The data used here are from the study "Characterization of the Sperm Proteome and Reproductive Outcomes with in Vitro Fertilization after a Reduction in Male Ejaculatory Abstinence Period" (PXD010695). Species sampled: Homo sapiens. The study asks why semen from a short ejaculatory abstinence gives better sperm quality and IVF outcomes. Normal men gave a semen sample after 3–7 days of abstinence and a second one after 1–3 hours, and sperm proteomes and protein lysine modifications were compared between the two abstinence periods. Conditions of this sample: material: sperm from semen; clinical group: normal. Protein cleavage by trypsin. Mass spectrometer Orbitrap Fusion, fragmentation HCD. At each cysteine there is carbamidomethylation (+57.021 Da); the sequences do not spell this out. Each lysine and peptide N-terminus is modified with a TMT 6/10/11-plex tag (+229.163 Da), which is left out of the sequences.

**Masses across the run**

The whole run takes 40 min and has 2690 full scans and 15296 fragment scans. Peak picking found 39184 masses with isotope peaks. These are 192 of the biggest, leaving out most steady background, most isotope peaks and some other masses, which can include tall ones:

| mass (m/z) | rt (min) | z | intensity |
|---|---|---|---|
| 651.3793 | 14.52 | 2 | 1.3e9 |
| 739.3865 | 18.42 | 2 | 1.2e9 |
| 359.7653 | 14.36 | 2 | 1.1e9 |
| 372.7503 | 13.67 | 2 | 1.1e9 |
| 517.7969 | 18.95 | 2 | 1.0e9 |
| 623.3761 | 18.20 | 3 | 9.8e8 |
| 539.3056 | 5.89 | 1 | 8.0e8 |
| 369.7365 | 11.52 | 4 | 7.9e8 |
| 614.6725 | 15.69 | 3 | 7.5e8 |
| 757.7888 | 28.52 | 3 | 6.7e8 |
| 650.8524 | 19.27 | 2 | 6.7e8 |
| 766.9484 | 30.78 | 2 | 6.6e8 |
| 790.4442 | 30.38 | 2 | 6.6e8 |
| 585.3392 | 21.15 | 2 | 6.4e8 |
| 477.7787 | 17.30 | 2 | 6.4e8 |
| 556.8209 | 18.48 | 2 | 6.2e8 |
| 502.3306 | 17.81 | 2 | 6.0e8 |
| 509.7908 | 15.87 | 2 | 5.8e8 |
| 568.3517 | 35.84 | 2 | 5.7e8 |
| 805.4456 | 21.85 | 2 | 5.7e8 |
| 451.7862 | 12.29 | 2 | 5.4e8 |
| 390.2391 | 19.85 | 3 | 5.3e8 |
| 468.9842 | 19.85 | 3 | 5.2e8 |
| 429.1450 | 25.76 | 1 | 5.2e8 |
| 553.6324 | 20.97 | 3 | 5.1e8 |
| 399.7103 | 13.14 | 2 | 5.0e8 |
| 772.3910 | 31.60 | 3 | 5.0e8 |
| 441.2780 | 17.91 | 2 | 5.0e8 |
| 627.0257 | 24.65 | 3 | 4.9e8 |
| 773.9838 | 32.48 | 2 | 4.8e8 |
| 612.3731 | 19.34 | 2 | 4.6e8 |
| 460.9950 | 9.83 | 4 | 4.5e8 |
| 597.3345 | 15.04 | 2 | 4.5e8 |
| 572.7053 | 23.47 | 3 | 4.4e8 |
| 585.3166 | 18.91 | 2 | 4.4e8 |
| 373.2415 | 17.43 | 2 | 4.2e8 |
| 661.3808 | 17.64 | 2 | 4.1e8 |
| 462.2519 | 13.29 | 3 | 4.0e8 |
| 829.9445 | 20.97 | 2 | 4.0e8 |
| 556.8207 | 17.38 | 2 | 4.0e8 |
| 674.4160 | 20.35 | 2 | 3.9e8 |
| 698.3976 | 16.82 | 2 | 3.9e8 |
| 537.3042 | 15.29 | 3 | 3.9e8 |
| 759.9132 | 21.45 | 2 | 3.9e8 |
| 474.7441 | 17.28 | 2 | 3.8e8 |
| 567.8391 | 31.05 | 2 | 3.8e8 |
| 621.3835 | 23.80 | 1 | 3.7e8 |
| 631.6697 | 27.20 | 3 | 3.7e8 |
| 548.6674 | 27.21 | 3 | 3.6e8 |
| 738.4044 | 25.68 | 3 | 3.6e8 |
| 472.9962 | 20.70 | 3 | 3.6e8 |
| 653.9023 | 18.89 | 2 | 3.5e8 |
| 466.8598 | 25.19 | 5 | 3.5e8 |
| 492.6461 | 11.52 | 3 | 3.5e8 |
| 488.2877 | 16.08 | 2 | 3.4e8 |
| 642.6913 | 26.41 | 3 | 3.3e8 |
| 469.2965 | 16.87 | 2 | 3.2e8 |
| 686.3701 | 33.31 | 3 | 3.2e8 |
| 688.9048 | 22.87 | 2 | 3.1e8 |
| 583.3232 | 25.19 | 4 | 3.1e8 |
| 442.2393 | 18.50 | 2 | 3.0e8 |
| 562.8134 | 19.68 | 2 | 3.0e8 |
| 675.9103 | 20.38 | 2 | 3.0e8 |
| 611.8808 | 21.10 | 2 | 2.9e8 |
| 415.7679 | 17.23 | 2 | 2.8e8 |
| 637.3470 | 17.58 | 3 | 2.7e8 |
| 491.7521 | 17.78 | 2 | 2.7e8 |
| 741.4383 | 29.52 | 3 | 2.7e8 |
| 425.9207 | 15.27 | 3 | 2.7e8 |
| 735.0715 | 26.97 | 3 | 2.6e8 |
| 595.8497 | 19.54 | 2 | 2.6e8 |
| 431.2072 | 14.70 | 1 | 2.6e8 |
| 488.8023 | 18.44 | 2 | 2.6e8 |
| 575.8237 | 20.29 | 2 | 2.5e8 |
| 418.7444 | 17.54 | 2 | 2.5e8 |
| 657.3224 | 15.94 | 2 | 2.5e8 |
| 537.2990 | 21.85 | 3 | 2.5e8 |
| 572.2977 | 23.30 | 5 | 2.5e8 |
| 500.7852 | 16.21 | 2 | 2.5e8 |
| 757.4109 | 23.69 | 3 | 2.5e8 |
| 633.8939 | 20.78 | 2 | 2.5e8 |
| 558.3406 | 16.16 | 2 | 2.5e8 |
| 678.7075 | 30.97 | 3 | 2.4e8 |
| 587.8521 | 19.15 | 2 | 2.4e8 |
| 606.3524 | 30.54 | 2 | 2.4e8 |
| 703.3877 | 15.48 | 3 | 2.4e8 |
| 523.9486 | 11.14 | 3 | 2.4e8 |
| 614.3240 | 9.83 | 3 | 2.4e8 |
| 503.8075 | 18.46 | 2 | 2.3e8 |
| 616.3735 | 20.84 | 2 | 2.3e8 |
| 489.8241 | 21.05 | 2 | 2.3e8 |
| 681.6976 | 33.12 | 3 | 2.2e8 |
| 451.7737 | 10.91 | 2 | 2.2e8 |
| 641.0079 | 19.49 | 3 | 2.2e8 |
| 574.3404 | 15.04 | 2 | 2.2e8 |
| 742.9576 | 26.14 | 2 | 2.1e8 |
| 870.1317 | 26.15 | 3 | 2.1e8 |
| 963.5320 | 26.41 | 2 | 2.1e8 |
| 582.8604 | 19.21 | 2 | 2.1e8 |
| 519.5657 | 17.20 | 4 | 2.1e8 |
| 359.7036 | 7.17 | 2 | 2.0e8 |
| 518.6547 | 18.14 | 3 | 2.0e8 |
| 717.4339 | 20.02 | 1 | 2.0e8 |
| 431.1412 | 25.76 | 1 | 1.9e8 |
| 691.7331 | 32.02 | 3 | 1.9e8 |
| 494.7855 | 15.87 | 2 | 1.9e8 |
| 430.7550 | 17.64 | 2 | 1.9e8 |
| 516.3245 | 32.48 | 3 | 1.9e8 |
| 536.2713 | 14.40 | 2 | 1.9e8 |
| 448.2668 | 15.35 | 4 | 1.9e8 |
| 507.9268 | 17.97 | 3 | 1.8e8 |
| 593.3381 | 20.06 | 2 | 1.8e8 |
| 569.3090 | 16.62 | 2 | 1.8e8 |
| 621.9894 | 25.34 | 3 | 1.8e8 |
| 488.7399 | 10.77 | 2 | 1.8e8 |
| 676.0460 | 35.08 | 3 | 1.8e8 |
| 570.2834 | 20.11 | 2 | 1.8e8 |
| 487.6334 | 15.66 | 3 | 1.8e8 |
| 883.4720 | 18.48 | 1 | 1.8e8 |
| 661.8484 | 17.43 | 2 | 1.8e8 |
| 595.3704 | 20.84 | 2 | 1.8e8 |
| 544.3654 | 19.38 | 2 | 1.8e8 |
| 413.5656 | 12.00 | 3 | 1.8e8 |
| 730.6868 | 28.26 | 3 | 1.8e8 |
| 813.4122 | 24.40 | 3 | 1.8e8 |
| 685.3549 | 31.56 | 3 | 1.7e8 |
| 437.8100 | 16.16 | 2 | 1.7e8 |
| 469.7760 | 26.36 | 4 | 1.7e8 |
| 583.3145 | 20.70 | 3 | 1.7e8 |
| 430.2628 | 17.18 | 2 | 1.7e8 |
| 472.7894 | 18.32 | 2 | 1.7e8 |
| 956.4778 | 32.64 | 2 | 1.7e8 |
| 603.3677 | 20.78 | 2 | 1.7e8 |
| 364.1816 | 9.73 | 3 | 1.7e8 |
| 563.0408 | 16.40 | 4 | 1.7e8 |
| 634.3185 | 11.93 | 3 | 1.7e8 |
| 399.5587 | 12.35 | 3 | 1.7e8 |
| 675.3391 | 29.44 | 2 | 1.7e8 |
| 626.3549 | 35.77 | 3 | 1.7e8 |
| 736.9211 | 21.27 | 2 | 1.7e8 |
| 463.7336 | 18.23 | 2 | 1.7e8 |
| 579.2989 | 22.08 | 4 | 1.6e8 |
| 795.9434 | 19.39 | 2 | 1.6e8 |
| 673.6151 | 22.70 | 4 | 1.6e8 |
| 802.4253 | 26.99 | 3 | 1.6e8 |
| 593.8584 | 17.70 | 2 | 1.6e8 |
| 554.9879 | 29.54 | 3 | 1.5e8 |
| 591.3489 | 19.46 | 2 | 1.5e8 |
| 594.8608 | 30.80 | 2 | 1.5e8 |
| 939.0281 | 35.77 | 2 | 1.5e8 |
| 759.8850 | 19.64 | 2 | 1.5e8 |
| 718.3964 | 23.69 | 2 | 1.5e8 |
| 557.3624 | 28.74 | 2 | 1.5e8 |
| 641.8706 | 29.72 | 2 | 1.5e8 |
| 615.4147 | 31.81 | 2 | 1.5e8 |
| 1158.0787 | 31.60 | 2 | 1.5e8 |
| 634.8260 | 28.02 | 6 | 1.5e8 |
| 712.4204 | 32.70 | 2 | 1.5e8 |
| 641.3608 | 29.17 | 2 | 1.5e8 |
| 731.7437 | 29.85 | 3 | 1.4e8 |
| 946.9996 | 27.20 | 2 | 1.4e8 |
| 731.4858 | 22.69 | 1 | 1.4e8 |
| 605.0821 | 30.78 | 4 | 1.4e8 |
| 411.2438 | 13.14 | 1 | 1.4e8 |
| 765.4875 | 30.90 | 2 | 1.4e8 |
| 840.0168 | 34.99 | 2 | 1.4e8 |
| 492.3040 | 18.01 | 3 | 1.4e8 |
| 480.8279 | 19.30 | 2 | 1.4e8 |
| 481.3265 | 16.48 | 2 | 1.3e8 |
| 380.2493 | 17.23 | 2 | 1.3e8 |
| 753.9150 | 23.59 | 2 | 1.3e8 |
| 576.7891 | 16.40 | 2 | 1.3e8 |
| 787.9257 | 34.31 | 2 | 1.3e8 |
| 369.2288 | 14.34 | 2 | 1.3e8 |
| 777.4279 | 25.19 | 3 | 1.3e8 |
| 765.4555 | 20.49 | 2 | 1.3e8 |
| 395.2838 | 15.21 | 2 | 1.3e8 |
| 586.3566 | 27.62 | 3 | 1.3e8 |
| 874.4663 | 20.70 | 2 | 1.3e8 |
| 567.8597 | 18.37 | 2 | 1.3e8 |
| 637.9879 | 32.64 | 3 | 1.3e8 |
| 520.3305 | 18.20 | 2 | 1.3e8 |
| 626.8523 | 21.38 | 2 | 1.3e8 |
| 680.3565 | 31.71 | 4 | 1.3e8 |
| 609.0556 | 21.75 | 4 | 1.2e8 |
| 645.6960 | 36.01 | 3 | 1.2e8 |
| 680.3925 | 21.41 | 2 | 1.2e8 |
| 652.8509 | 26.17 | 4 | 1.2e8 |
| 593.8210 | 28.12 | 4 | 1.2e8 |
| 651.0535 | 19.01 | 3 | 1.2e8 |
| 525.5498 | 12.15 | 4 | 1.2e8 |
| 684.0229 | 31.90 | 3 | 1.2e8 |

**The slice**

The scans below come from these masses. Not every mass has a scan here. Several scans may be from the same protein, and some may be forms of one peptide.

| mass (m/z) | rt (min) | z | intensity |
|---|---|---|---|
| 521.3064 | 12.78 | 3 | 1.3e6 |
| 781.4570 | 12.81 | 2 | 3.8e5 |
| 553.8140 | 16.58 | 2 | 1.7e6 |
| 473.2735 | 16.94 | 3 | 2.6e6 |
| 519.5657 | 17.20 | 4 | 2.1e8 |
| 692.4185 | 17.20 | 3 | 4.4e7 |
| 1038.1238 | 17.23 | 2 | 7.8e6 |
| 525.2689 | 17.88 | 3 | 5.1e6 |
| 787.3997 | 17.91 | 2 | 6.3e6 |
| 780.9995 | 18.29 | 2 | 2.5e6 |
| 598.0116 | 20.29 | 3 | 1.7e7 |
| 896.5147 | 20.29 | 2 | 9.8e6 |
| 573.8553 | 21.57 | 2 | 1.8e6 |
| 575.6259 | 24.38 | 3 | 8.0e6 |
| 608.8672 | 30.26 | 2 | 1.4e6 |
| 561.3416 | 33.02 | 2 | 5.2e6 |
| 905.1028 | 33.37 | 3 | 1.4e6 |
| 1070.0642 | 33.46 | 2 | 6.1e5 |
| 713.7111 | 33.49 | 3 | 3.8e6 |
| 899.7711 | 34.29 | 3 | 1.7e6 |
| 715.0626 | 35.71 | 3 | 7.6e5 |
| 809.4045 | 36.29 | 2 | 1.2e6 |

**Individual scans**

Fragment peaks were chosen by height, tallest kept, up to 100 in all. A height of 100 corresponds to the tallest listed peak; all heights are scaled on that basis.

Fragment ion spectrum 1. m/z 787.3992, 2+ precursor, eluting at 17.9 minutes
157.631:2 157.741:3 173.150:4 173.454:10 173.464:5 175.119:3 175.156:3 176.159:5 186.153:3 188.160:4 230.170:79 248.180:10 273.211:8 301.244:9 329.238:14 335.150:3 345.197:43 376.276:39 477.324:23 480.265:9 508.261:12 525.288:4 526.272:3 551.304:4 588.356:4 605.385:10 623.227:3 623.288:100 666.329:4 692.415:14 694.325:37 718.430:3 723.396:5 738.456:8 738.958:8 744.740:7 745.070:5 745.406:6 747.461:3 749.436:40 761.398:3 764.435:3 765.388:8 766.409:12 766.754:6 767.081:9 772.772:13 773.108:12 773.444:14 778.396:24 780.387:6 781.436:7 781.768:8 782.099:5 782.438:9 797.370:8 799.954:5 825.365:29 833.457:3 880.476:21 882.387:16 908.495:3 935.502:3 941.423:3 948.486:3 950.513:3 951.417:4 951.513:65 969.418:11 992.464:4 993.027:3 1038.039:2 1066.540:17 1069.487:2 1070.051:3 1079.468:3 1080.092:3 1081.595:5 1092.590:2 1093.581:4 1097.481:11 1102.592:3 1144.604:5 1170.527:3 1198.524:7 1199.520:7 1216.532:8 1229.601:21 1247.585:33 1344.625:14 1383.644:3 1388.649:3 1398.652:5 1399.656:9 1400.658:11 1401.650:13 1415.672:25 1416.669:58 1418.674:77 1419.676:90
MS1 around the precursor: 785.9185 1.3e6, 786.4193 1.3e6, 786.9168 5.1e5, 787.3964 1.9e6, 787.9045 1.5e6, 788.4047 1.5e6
Assigned peaks:
376.276 y1
477.324 y2
605.385 y3
692.415 y4
749.436 y5
880.476 y6
951.513 y7
1066.540 y8
1229.601 y9
345.197 b1
508.261 b2
623.288 b3
694.325 b4
825.365 b5
882.387 b6
969.418 b7
1097.481 b8
1198.524 b9
588.356 y3-NH3
1079.468 b8-H2O
480.265 a2
666.329 a4
797.370 a5
941.423 a7
1069.487 a8
1170.527 a9
778.396 precursor-H2O++
230.170 cleaved tag
1199.520 b9 isotope
Best candidate: DYDAMGSQTK
Confidence in the match: almost certain, 99%
Protein: RuvB-like 2 (RUVBL2, Q9Y230)

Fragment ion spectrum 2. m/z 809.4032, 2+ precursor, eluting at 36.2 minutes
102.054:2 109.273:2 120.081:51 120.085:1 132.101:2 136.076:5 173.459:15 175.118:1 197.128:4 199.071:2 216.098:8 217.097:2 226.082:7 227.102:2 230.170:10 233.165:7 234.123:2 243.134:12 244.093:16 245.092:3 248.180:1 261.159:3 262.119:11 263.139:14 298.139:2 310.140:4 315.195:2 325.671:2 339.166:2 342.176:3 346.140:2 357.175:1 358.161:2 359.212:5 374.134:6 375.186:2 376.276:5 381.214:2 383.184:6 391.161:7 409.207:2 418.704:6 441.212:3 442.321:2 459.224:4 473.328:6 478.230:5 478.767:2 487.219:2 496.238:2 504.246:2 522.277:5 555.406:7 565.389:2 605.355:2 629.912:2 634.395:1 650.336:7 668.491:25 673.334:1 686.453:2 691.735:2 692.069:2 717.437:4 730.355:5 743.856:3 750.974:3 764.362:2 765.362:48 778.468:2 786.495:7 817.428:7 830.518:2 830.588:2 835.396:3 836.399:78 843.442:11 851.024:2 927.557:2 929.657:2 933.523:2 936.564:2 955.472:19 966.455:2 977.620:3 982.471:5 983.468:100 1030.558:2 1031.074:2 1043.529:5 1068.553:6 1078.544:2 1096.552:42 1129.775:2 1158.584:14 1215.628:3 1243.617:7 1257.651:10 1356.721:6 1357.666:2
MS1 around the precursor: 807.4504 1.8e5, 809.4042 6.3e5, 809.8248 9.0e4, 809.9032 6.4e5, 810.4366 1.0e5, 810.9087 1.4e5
Assigned peaks:
132.101 y1
375.186 y3
359.212 b1
522.277 b2
650.336 b3
765.362 b4
836.399 b5
983.468 b6
1096.552 b7
1243.617 b8
1357.666 b9
243.134 y2-H2O
357.175 y3-H2O
358.161 y3-NH3
504.246 y4-H2O
1078.544 b7-H2O
955.472 a6
1068.553 a7
1215.628 a8
216.098 internal QD-CO
233.165 internal FL-CO
234.123 internal FN-CO
244.093 internal QD
261.159 internal FL
262.119 internal FN
391.161 internal FNE
102.054 imm E
120.081 imm F
136.076 imm Y
230.170 cleaved tag
Best candidate: EYQDAFLFNEL
Confidence in the match: almost certain, 99%
Protein: RuvB-like 2 (RUVBL2, Q9Y230)

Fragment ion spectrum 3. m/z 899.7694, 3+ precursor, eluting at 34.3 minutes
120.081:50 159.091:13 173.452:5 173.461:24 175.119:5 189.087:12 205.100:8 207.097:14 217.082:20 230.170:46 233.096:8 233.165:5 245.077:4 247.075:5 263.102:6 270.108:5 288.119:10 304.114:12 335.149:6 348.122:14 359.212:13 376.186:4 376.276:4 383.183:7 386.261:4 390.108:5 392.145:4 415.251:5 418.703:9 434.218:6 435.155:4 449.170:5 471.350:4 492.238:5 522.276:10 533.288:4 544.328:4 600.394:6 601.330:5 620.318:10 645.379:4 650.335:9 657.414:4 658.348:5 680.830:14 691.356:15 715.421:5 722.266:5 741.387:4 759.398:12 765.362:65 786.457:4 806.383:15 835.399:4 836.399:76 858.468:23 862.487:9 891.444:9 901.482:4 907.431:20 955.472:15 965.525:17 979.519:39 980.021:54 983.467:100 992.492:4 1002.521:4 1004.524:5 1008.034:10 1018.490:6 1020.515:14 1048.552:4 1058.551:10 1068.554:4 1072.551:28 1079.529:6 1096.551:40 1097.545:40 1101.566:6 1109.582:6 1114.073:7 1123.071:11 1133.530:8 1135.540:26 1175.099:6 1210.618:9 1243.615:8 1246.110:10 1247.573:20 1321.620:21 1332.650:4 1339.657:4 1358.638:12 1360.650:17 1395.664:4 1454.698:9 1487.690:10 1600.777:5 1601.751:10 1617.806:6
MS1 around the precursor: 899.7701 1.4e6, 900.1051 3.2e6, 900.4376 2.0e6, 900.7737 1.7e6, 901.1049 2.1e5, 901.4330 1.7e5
Relative to scan 2, this peptide measures about 1079.49 Da heavier. Shared peaks include that scan's b1, b2, b3, b4, b5, b6, b7 and b8. Moved by the same mass: that scan's y3 to 1454.698 (y11 here).
Assigned peaks:
207.097 y2
1210.618 y9
1339.657 y10
1454.698 y11
1601.751 y12
359.212 b1
522.276 b2
650.335 b3
765.362 b4
836.399 b5
983.467 b6
1096.551 b7
1243.615 b8
1358.638 b9
1487.690 b10
1600.777 b11
979.519 b12++
1008.034 b13++
1072.551 b14++
1123.071 b15++
1246.110 b17++
189.087 y2-H2O
304.114 y3-H2O
435.155 y4-H2O
722.266 y7-H2O
1079.529 b7-NH3
1114.073 b15-H2O++
955.472 a6
1068.554 a7
205.100 internal TM-CO
217.082 internal DT
233.096 internal TM
245.077 internal N[Deamidated]E
247.075 internal MD
263.102 internal FN[Deamidated]
270.108 internal GET-H2O
288.119 internal GET
348.122 internal TMD
376.186 internal LFN[Deamidated]
392.145 internal FN[Deamidated]E
449.170 internal TMDT
471.350 internal LK
544.328 internal KGE
600.394 internal ELK
645.379 internal KGET
657.414 internal ELKG
715.421 internal N[Deamidated]ELK
120.081 imm F
230.170 cleaved tag
980.021 b12++ isotope
1097.545 b7 isotope
Best candidate: EYQDAFLFN[Deamidated]ELKGETMDTS
Confidence in the match: almost certain, 99%
Protein: RuvB-like 2 (RUVBL2, Q9Y230)

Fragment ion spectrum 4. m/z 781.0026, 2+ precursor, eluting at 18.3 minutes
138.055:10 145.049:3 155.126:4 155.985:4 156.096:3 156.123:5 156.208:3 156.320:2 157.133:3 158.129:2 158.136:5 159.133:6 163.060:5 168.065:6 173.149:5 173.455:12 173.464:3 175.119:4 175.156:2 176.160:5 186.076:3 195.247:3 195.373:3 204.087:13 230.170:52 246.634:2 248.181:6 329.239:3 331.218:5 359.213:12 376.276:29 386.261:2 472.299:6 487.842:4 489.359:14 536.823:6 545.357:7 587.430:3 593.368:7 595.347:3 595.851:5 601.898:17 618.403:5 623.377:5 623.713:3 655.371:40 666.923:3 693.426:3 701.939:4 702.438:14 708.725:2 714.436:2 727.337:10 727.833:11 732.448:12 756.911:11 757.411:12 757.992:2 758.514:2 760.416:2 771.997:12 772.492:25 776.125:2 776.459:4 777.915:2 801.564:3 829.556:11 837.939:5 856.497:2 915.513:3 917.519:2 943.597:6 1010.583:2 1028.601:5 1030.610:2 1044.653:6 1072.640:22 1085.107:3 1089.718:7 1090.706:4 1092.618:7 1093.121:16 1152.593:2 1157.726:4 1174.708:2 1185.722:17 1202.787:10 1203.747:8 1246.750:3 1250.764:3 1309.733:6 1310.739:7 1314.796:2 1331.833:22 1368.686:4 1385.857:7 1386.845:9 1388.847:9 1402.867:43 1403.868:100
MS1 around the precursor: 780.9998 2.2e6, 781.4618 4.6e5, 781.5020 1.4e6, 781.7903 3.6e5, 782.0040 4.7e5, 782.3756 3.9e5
Assigned peaks:
376.276 y1
489.359 y2
618.403 y3
732.448 y4
545.357 y5++
1202.787 y6
601.898 y6++
359.213 b1
472.299 b2
829.556 b3
943.597 b4
1072.640 b5
536.823 b5++
1185.722 b6
593.368 b6++
714.436 y4-H2O
331.218 a1
801.564 a3
1157.726 a6
771.997 precursor-H2O++
772.492 precursor-NH3++
230.170 cleaved tag
Best candidate: ELKNEIK
Confidence in the match: almost certain, 99%
Protein: General vesicular transport factor p115 (USO1, O60763)

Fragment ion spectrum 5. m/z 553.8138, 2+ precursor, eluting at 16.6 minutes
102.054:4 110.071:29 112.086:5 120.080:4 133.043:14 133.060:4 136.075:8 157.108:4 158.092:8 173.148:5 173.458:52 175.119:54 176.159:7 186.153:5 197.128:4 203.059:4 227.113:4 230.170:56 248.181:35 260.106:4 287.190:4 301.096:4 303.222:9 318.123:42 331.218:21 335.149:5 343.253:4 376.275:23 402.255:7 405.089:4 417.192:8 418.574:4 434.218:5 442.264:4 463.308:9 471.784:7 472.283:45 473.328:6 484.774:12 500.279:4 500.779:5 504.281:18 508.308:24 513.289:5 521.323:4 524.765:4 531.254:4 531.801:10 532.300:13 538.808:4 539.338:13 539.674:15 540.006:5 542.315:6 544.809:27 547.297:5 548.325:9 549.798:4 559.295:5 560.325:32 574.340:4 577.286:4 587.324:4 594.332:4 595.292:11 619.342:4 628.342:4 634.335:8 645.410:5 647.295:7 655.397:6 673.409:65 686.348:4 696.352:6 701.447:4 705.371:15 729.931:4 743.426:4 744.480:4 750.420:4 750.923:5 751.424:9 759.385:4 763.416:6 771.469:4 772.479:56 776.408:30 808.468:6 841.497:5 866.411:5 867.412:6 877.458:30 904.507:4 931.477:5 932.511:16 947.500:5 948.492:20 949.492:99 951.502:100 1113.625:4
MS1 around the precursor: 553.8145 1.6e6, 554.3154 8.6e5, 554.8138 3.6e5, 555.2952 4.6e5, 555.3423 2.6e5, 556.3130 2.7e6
Assigned peaks:
175.119 y1
335.149 y2
434.218 y3
547.297 y4
634.335 y5
705.371 y6
776.408 y7
331.218 b1
402.255 b2
560.325 b4
673.409 b5
772.479 b6
932.511 b7
157.108 y1-H2O
158.092 y1-NH3
318.123 y2-NH3
417.192 y3-NH3
759.385 y7-NH3
542.315 b4-H2O
655.397 b5-H2O
303.222 a1
645.410 a5
744.480 a6
904.507 a7
544.809 precursor-H2O++
112.086 imm R-NH3
133.043 imm C(cam)
230.170 cleaved tag
Best candidate: TAASLVCR
Confidence in the match: almost certain, 99%
Protein: RuvB-like 2 (RUVBL2, Q9Y230)

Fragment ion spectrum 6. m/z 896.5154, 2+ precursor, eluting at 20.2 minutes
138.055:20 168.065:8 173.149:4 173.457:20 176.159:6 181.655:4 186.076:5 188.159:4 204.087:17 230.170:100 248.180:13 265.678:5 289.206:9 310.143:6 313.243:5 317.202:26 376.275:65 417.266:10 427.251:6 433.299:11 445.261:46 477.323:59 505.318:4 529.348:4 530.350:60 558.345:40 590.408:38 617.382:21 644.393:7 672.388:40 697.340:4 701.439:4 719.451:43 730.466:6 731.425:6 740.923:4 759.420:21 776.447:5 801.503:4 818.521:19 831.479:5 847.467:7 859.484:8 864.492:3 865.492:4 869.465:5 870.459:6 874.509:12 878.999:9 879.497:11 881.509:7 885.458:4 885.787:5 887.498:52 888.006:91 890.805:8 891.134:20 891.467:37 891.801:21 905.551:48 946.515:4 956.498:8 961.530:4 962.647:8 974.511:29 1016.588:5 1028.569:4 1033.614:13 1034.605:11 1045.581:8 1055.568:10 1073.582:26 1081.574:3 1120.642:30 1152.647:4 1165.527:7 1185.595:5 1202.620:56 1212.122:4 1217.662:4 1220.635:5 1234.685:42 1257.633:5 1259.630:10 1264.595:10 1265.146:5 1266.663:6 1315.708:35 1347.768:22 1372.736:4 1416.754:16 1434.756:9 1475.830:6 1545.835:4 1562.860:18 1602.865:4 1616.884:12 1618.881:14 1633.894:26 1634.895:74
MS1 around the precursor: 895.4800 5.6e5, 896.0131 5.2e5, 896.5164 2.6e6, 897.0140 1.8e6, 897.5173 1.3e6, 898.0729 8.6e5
Assigned peaks:
376.275 y1
477.323 y2
590.408 y3
719.451 y4
818.521 y5
905.551 y6
1033.614 y7
1120.642 y8
1234.685 y9
1347.768 y10
1475.830 y11
317.202 b1
445.261 b2
558.345 b3
672.388 b4
759.420 b5
974.511 b7
1073.582 b8
1202.620 b9
1315.708 b10
1416.754 b11
701.439 y4-H2O
1016.588 y7-NH3
1217.662 y9-NH3
427.251 b2-H2O
869.465 b6-H2O
870.459 b6-NH3
956.498 b7-H2O
1055.568 b8-H2O
1185.595 b9-NH3
289.206 a1
417.266 a2
530.350 a3
644.393 a4
731.425 a5
946.515 a7
1045.581 a8
888.006 precursor-NH3++
230.170 cleaved tag
Best candidate: SQLNSQSVEITK
Confidence in the match: almost certain, 99%
Protein: General vesicular transport factor p115 (USO1, O60763)

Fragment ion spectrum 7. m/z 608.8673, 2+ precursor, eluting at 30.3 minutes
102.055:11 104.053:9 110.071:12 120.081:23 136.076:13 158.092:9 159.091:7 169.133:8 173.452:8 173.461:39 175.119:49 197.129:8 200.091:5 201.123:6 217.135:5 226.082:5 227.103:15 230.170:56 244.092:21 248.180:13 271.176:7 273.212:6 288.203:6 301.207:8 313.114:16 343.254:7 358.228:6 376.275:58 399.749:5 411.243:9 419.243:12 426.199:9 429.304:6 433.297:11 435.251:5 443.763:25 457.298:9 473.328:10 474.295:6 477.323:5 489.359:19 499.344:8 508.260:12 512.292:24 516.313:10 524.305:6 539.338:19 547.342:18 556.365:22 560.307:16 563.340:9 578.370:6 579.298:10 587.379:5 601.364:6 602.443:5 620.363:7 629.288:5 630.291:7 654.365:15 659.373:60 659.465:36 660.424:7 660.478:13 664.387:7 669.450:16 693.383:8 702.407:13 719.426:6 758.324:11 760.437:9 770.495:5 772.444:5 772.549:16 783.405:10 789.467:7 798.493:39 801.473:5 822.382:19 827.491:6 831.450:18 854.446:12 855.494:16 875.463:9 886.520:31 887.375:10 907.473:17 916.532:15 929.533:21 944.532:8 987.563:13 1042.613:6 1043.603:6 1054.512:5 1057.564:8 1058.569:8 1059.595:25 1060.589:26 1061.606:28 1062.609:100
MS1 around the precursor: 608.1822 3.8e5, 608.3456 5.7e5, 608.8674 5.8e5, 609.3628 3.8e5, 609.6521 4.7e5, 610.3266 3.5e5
Assigned peaks:
175.119 y1
288.203 y2
419.243 y3
760.437 y6
916.532 y8
301.207 b1
358.228 b2
457.298 b3
556.365 b4
669.450 b5
798.493 b6
929.533 b7
1042.613 b8
158.092 y1-NH3
271.176 y2-NH3
273.212 a1
429.304 a3
770.495 a6
102.055 imm E
104.053 imm M
230.170 cleaved tag
Best candidate: AGVVLEMIR
Confidence in the match: almost certain, 99%
Protein: RuvB-like 2 (RUVBL2, Q9Y230)

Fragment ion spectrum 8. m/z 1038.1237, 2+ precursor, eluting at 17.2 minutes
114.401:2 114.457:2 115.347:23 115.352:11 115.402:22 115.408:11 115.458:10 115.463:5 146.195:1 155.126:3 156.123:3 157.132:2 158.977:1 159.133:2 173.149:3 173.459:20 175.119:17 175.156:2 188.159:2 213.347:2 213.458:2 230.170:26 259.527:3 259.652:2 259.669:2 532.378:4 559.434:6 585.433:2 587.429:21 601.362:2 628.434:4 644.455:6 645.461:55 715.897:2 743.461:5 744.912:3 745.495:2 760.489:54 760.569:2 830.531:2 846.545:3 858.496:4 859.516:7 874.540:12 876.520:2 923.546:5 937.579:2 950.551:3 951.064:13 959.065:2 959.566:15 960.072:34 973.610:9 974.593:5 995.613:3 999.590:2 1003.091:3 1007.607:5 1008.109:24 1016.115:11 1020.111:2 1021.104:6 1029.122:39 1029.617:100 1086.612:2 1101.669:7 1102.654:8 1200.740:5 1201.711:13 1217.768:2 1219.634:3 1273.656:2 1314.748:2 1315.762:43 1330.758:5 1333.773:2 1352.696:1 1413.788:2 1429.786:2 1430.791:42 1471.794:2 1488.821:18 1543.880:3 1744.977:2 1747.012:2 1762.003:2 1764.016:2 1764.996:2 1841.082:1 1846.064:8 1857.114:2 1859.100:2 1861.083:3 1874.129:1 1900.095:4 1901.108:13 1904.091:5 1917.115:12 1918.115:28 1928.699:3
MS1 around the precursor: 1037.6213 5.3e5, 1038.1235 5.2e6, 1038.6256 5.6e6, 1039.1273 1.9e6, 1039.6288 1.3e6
Assigned peaks:
175.119 y1
532.378 y2
645.461 y3
760.489 y4
974.593 y6
1102.654 y7
1201.711 y8
601.362 y8++
1330.758 y9
1488.821 y11
744.912 y11++
587.429 b1
644.455 b2
745.495 b3
874.540 b4
973.610 b5
1101.669 b6
1200.740 b7
1315.762 b8
1430.791 b9
715.897 b9++
1543.880 b10
951.064 b11++
628.434 y3-NH3
743.461 y4-NH3
858.496 y5-NH3
1471.794 y11-NH3
559.434 a1
846.545 a4
1029.122 precursor-H2O++
1029.617 precursor-NH3++
230.170 cleaved tag
Best candidate: KGTEVQVDDIKR
Confidence in the match: almost certain, 99%
Protein: RuvB-like 2 (RUVBL2, Q9Y230)

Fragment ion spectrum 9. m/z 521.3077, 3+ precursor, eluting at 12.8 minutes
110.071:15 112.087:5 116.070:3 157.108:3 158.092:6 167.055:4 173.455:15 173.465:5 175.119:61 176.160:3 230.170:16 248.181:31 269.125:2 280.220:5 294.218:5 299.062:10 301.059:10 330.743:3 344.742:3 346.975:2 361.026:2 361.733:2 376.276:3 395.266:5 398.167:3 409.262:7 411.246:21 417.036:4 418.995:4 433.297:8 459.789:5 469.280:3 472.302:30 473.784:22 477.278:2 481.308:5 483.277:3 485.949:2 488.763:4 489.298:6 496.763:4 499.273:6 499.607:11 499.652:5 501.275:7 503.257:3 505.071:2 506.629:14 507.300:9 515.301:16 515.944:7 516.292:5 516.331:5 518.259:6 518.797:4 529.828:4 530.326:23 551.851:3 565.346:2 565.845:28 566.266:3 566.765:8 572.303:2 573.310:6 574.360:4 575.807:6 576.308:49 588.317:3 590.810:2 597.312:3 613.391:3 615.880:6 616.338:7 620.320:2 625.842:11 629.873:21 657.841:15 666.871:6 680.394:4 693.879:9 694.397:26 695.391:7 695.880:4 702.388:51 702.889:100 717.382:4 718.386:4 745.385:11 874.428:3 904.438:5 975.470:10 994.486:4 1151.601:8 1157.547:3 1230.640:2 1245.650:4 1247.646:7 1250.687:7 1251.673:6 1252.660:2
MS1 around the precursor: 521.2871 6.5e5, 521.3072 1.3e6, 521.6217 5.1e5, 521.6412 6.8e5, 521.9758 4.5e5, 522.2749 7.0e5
Assigned peaks:
175.119 y1
503.257 y4
616.338 y5
745.385 y6
874.428 y7
975.470 y8
294.218 b1++
344.742 b2++
409.262 b3++
473.784 b4++
530.326 b5++
565.845 b6++
629.873 b7++
694.397 b8++
157.108 y1-H2O
158.092 y1-NH3
515.301 precursor-H2O+++
112.087 imm R-NH3
230.170 cleaved tag
Best candidate: KTEEIAQER
Confidence in the match: highly likely, 90%
Protein: Kinesin-like protein KIF13B (KIF13B, Q9NQT8) (or a close relative)

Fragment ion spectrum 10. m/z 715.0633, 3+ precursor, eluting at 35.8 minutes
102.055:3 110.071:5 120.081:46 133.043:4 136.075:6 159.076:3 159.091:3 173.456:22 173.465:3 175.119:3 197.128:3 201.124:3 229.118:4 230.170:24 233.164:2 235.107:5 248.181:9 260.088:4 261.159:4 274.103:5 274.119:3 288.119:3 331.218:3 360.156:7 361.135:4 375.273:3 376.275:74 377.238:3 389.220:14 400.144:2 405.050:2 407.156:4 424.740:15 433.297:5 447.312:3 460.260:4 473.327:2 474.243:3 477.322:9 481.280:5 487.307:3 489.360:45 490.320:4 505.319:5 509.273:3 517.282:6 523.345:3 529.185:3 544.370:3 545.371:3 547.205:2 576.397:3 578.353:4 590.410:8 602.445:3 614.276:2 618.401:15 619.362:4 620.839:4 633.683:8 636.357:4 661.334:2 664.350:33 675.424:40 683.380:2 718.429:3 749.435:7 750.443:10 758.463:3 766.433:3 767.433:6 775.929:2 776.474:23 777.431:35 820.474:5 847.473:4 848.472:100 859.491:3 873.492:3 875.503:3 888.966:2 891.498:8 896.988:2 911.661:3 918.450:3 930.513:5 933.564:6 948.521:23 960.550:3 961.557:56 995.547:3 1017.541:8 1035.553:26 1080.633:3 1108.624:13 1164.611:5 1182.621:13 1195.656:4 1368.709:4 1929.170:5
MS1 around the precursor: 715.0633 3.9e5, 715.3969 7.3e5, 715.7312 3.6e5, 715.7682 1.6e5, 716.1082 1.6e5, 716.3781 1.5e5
Assigned peaks:
376.275 y1
489.360 y2
618.401 y3
675.424 y4
776.474 y5
891.498 y6
948.521 y7
1035.553 y8
1182.621 y9
331.218 b1
460.260 b2
517.282 b3
664.350 b4
777.431 b5
848.472 b6
961.557 b7
1108.624 b8
1195.656 b9
758.463 y5-H2O
873.492 y6-H2O
930.513 y7-H2O
1017.541 y8-H2O
509.273 y8-H2O++
1164.611 y9-H2O
636.357 a4
749.435 a5
820.474 a6
933.564 a7
1080.633 a8
159.076 internal TG
233.164 internal FL-CO
235.107 internal FS
260.088 internal SGD
261.159 internal FL
274.103 internal GDT
288.119 internal TGE
361.135 internal SGDT
389.220 internal GFLA
407.156 internal FSGD
102.055 imm E
120.081 imm F
230.170 cleaved tag
Best candidate: TQ[Deamidated]GFLALFSGDTGEIK
Confidence in the match: almost certain, 99%
Protein: RuvB-like 2 (RUVBL2, Q9Y230)

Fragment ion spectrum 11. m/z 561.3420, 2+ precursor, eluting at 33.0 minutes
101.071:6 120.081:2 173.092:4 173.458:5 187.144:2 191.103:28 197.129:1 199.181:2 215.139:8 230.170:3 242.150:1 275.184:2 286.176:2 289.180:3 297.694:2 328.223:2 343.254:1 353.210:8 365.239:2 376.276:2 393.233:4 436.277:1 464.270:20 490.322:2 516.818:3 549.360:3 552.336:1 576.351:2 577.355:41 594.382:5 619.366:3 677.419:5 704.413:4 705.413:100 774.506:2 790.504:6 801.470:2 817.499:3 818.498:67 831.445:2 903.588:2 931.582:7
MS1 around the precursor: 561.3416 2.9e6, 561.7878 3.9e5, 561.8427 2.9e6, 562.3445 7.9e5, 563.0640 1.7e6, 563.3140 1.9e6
Assigned peaks:
191.103 y2
393.233 b1
464.270 b2
577.355 b3
705.413 b4
818.498 b5
931.582 b6
173.092 y2-H2O
286.176 y3-H2O
801.470 b5-NH3
365.239 a1
436.277 a2
549.360 a3
677.419 a4
790.504 a5
903.588 a6
552.336 precursor-H2O++
187.144 internal IT-CO
197.129 internal IT-H2O
215.139 internal IT
242.150 internal IQ
328.223 internal LIT
101.071 imm Q
230.170 cleaved tag
Best candidate: YAIQLITA
Confidence in the match: almost certain, 99%
Protein: RuvB-like 2 (RUVBL2, Q9Y230)

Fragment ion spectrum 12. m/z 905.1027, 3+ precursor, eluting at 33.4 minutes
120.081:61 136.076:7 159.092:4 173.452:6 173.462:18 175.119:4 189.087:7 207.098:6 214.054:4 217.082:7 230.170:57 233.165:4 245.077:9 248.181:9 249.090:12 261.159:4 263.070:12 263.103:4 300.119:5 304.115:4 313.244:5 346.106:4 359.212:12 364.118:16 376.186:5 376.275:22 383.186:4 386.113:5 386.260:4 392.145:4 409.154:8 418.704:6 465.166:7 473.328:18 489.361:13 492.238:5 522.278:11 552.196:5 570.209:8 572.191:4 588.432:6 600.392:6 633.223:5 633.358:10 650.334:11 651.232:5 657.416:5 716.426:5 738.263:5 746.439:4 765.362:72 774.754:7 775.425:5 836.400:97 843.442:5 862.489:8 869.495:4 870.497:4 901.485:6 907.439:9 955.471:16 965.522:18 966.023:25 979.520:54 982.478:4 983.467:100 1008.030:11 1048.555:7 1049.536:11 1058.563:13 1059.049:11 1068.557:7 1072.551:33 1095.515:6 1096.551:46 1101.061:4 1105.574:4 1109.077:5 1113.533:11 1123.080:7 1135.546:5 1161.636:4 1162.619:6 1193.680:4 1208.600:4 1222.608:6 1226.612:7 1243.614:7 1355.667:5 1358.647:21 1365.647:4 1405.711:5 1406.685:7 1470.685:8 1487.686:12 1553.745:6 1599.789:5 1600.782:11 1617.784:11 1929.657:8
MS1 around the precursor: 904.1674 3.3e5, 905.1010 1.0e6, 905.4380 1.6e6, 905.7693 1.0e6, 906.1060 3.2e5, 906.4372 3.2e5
Against scan 3, the neutral mass is about 16.00 Da heavier. Recurring here: scan 3's b9, b10, b11, b12++, b13++, b14++, b15++ and y2. Shifted by that mass: that scan's y9 to 1226.612, y10 to 1355.667, y11 to 1470.685.
Assigned peaks:
207.098 y2
570.209 y5
1113.533 y8
1226.612 y9
1355.667 y10
1470.685 y11
359.212 b1
522.278 b2
650.334 b3
765.362 b4
836.400 b5
983.467 b6
1096.551 b7
1243.614 b8
1358.647 b9
1487.686 b10
1600.782 b11
979.520 b12++
1008.030 b13++
1072.551 b14++
1123.080 b15++
189.087 y2-H2O
304.115 y3-H2O
552.196 y5-H2O
738.263 y7-H2O
1049.536 y8-CH4SO
1095.515 y8-H2O
1162.619 y9-CH4SO
1208.600 y9-H2O
1406.685 y11-CH4SO
1553.745 y12-CH4SO
955.471 a6
1068.557 a7
217.082 internal DT
233.165 internal FL-CO
245.077 internal N[Deamidated]E
249.090 internal TM[Oxidation]
261.159 internal FL
263.070 internal M[Oxidation]D
263.103 internal FN[Deamidated]
346.106 internal TM[Oxidation]D-H2O
364.118 internal TM[Oxidation]D
376.186 internal LFN[Deamidated]
392.145 internal FN[Deamidated]E
465.166 internal TM[Oxidation]DT
600.392 internal ELK
657.416 internal ELKG
120.081 imm F
136.076 imm Y
230.170 cleaved tag
Best candidate: EYQDAFLFN[Deamidated]ELKGETM[Oxidation]DTS
Confidence in the match: almost certain, 99%
Protein: RuvB-like 2 (RUVBL2, Q9Y230)

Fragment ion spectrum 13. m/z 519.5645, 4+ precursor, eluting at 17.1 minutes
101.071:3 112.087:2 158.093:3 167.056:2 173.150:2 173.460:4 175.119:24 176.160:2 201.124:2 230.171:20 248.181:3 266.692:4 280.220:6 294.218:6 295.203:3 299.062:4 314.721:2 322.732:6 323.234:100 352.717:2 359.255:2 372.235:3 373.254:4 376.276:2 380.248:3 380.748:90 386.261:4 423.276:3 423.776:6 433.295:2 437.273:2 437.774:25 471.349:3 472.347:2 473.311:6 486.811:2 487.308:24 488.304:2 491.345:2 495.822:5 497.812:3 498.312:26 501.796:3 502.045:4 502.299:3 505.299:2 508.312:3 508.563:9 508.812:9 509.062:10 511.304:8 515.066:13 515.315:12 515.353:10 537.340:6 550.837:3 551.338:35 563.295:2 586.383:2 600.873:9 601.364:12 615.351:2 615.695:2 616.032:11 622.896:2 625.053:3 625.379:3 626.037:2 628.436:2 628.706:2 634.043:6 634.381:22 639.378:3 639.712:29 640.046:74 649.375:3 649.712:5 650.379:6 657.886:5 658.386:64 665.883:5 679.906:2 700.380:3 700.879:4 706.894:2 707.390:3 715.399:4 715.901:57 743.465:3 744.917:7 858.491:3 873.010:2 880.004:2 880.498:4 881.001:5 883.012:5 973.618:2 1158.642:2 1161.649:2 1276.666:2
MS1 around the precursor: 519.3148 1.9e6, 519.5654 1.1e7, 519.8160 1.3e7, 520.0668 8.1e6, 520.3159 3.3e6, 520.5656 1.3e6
The same neutral mass as scan 8, in a different charge state and at about the same time. Recurring here: that scan's b5, b9++, y1, y8++ and y11++.
Assigned peaks:
175.119 y1
266.692 y2++
323.234 y3++
380.748 y4++
601.364 y8++
665.883 y9++
744.917 y11++
294.218 b1++
322.732 b2++
373.254 b3++
437.774 b4++
973.618 b5
487.308 b5++
551.338 b6++
600.873 b7++
658.386 b8++
715.901 b9++
634.381 b11+++
158.093 y1-NH3
515.353 y2-NH3
628.436 y3-NH3
314.721 y3-NH3++
743.465 y4-NH3
372.235 y4-NH3++
858.491 y5-NH3
649.375 b8-H2O++
706.894 b9-H2O++
707.390 b9-NH3++
515.066 precursor-H2O++++
515.315 precursor-NH3++++
471.349 internal IK
101.071 imm Q
112.087 imm R-NH3
230.171 cleaved tag
Best candidate: KGTEVQVDDIKR
Confidence in the match: almost certain, 99%
Protein: RuvB-like 2 (RUVBL2, Q9Y230)

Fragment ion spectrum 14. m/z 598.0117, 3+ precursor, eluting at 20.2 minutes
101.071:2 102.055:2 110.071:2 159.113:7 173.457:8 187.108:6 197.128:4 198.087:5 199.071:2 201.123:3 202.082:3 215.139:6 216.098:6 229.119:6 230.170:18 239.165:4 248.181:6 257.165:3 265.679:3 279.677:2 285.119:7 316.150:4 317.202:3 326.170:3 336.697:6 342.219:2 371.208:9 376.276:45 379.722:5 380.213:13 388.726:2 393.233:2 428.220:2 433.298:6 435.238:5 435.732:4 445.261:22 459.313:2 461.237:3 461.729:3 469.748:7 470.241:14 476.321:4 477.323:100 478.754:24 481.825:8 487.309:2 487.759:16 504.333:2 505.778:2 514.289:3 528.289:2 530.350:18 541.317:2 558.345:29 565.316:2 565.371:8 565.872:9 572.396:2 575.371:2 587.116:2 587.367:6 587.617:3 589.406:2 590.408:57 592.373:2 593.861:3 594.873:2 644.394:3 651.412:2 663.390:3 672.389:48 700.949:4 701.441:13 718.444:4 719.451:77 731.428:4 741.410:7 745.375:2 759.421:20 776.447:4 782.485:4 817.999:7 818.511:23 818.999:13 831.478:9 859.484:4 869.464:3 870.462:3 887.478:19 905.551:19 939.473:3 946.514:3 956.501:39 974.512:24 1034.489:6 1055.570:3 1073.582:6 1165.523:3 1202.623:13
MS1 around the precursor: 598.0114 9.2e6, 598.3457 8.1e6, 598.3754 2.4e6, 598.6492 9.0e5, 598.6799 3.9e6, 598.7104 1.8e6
Same neutral mass as scan 6, at another charge and at about the same time. The peaks in common include that scan's b8, b9, y1, y2, y3, y4, y5 and y6.
Assigned peaks:
376.276 y1
477.323 y2
239.165 y2++
590.408 y3
719.451 y4
818.511 y5
905.551 y6
317.202 b1
445.261 b2
558.345 b3
672.389 b4
759.421 b5
887.478 b6
974.512 b7
1073.582 b8
1202.623 b9
459.313 y2-H2O
572.396 y3-H2O
701.441 y4-H2O
541.317 b3-NH3
741.410 b5-H2O
869.464 b6-H2O
956.501 b7-H2O
1055.570 b8-H2O
530.350 a3
644.394 a4
731.428 a5
859.484 a6
946.514 a7
159.113 internal SV-CO
187.108 internal SV
197.128 internal IT-H2O
198.087 internal SQ-H2O
201.123 internal VE-CO
202.082 internal NS
215.139 internal IT
216.098 internal SQ
229.119 internal VE
316.150 internal SVE
101.071 imm Q
102.055 imm E
230.170 cleaved tag
870.462 b6-H2O isotope
Best candidate: SQLNSQSVEITK
Confidence in the match: almost certain, 99%
Protein: General vesicular transport factor p115 (USO1, O60763)

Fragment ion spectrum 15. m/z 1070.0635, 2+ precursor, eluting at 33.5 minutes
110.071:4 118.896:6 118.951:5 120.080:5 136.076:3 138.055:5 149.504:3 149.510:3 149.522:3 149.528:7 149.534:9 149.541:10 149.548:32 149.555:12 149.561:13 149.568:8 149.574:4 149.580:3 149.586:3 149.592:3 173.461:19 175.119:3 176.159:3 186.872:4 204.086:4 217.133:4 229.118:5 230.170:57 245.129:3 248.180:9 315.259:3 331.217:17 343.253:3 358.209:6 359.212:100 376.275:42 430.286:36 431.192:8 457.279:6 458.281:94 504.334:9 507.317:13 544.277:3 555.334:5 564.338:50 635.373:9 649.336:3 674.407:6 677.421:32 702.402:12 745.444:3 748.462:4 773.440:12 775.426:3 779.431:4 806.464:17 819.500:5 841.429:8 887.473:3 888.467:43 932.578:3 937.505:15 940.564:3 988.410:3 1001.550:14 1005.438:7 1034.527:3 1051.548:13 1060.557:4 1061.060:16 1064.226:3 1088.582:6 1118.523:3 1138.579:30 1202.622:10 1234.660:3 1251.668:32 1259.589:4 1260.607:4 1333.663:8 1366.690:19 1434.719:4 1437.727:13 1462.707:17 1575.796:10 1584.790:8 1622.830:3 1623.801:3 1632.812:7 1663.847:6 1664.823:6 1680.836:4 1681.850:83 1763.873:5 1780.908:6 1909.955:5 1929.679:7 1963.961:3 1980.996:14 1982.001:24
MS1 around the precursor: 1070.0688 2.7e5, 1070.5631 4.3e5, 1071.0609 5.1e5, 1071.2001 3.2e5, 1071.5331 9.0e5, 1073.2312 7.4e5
Assigned peaks:
376.275 y1
507.317 y2
564.338 y3
677.421 y4
806.464 y5
937.505 y6
1051.548 y7
1138.579 y8
1251.668 y9
1366.690 y10
1437.727 y11
1584.790 y12
1681.850 y13
841.429 y13++
1780.908 y14
359.212 b1
458.281 b2
555.334 b3
702.402 b4
773.440 b5
888.467 b6
1001.550 b7
1088.582 b8
1202.622 b9
1333.663 b10
1462.707 b11
1575.796 b12
1632.812 b13
1034.527 y7-NH3
1663.847 y13-H2O
1664.823 y13-NH3
331.217 a1
430.286 a2
674.407 a4
745.444 a5
1434.719 a11
1061.060 precursor-H2O++
217.133 internal PF-CO
229.118 internal DL
245.129 internal PF
431.192 internal PFAD
544.277 internal PFADL
120.080 imm F
230.170 cleaved tag
Best candidate: EVPFADLSNMEIGMK
Confidence in the match: almost certain, 99%
Protein: Scaffold protein ILK (ILK, Q13418)

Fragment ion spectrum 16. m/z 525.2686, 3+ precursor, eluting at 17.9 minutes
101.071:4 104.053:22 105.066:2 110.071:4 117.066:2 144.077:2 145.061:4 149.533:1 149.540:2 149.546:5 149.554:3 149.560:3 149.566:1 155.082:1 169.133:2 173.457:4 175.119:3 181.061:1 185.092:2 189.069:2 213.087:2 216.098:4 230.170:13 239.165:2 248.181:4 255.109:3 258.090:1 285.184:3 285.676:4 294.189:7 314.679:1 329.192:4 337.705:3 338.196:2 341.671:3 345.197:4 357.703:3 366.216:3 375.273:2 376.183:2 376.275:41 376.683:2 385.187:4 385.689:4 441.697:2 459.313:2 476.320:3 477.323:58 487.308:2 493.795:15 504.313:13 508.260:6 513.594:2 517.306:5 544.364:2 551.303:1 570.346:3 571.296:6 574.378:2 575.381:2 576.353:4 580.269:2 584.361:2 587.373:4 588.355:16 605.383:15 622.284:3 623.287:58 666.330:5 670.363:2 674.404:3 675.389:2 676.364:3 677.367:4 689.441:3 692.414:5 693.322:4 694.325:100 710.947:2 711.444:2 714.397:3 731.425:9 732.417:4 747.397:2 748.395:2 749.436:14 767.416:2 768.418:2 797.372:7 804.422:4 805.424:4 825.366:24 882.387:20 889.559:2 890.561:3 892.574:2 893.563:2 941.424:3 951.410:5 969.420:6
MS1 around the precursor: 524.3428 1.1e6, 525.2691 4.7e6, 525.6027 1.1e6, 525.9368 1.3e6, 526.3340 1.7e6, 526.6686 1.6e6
Same neutral mass as scan 1, in a different charge state and at about the same time. Recurring here: that scan's b5, b6, b7, y1, y2, y3, y4 and y5.
Assigned peaks:
376.275 y1
477.323 y2
239.165 y2++
605.383 y3
692.414 y4
749.436 y5
345.197 b1
508.260 b2
623.287 b3
694.325 b4
825.366 b5
882.387 b6
969.420 b7
459.313 y2-H2O
587.373 y3-H2O
588.355 y3-NH3
294.189 y3-H2O++
674.404 y4-H2O
675.389 y4-NH3
337.705 y4-H2O++
338.196 y4-NH3++
731.425 y5-H2O
366.216 y5-H2O++
951.410 b7-H2O
666.330 a4
797.372 a5
941.424 a7
117.066 internal GS-CO
145.061 internal GS
189.069 internal MG
216.098 internal SQ
101.071 imm Q
104.053 imm M
230.170 cleaved tag
Best candidate: DYDAMGSQTK
Confidence in the match: almost certain, 99%
Protein: RuvB-like 2 (RUVBL2, Q9Y230)

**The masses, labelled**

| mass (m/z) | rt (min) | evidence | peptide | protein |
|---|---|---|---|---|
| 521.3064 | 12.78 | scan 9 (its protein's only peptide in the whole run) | KTEEIAQER | KIF13B (or a close relative) (rests on one peptide) |
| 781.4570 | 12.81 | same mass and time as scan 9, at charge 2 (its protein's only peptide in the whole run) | KTEEIAQER | KIF13B (or a close relative) (rests on one peptide) |
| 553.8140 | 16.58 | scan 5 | TAASLVCR | RUVBL2 |
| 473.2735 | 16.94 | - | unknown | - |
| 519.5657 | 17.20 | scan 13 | KGTEVQVDDIKR | RUVBL2 |
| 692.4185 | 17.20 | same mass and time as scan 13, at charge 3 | KGTEVQVDDIKR | RUVBL2 |
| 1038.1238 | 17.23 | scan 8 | KGTEVQVDDIKR | RUVBL2 |
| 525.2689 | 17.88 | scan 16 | DYDAMGSQTK | RUVBL2 |
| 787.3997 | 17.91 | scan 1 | DYDAMGSQTK | RUVBL2 |
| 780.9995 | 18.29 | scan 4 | ELKNEIK | USO1 |
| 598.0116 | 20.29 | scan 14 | SQLNSQSVEITK | USO1 |
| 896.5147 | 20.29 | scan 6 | SQLNSQSVEITK | USO1 |
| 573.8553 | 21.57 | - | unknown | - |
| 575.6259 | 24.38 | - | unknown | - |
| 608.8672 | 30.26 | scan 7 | AGVVLEMIR | RUVBL2 |
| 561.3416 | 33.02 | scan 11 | YAIQLITA | RUVBL2 |
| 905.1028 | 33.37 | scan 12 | EYQDAFLFN[Deamidated]ELKGETM[Oxidation]DTS | RUVBL2 |
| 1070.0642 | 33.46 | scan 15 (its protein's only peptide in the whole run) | EVPFADLSNMEIGMK | ILK (rests on one peptide) |
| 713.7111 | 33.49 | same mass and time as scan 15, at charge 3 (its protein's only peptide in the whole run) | EVPFADLSNMEIGMK | ILK (rests on one peptide) |
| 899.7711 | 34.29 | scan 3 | EYQDAFLFN[Deamidated]ELKGETMDTS | RUVBL2 |
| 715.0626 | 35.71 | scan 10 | TQ[Deamidated]GFLALFSGDTGEIK | RUVBL2 |
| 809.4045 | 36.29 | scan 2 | EYQDAFLFNEL | RUVBL2 |

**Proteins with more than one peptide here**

- Scans 1, 2, 3, 5, 7, 8, 10, 11, 12, 13 and 16: 8 peptides of RuvB-like 2 (RUVBL2, Q9Y230). These scans cover residues 56-64, 214-223, 254-269, 401-414, 417-428 and 445-463 of its 463 residues.
- Scans 4, 6 and 14: 2 peptides of General vesicular transport factor p115 (USO1, O60763). These scans cover residues 799-810 and 859-865 of its 962 residues.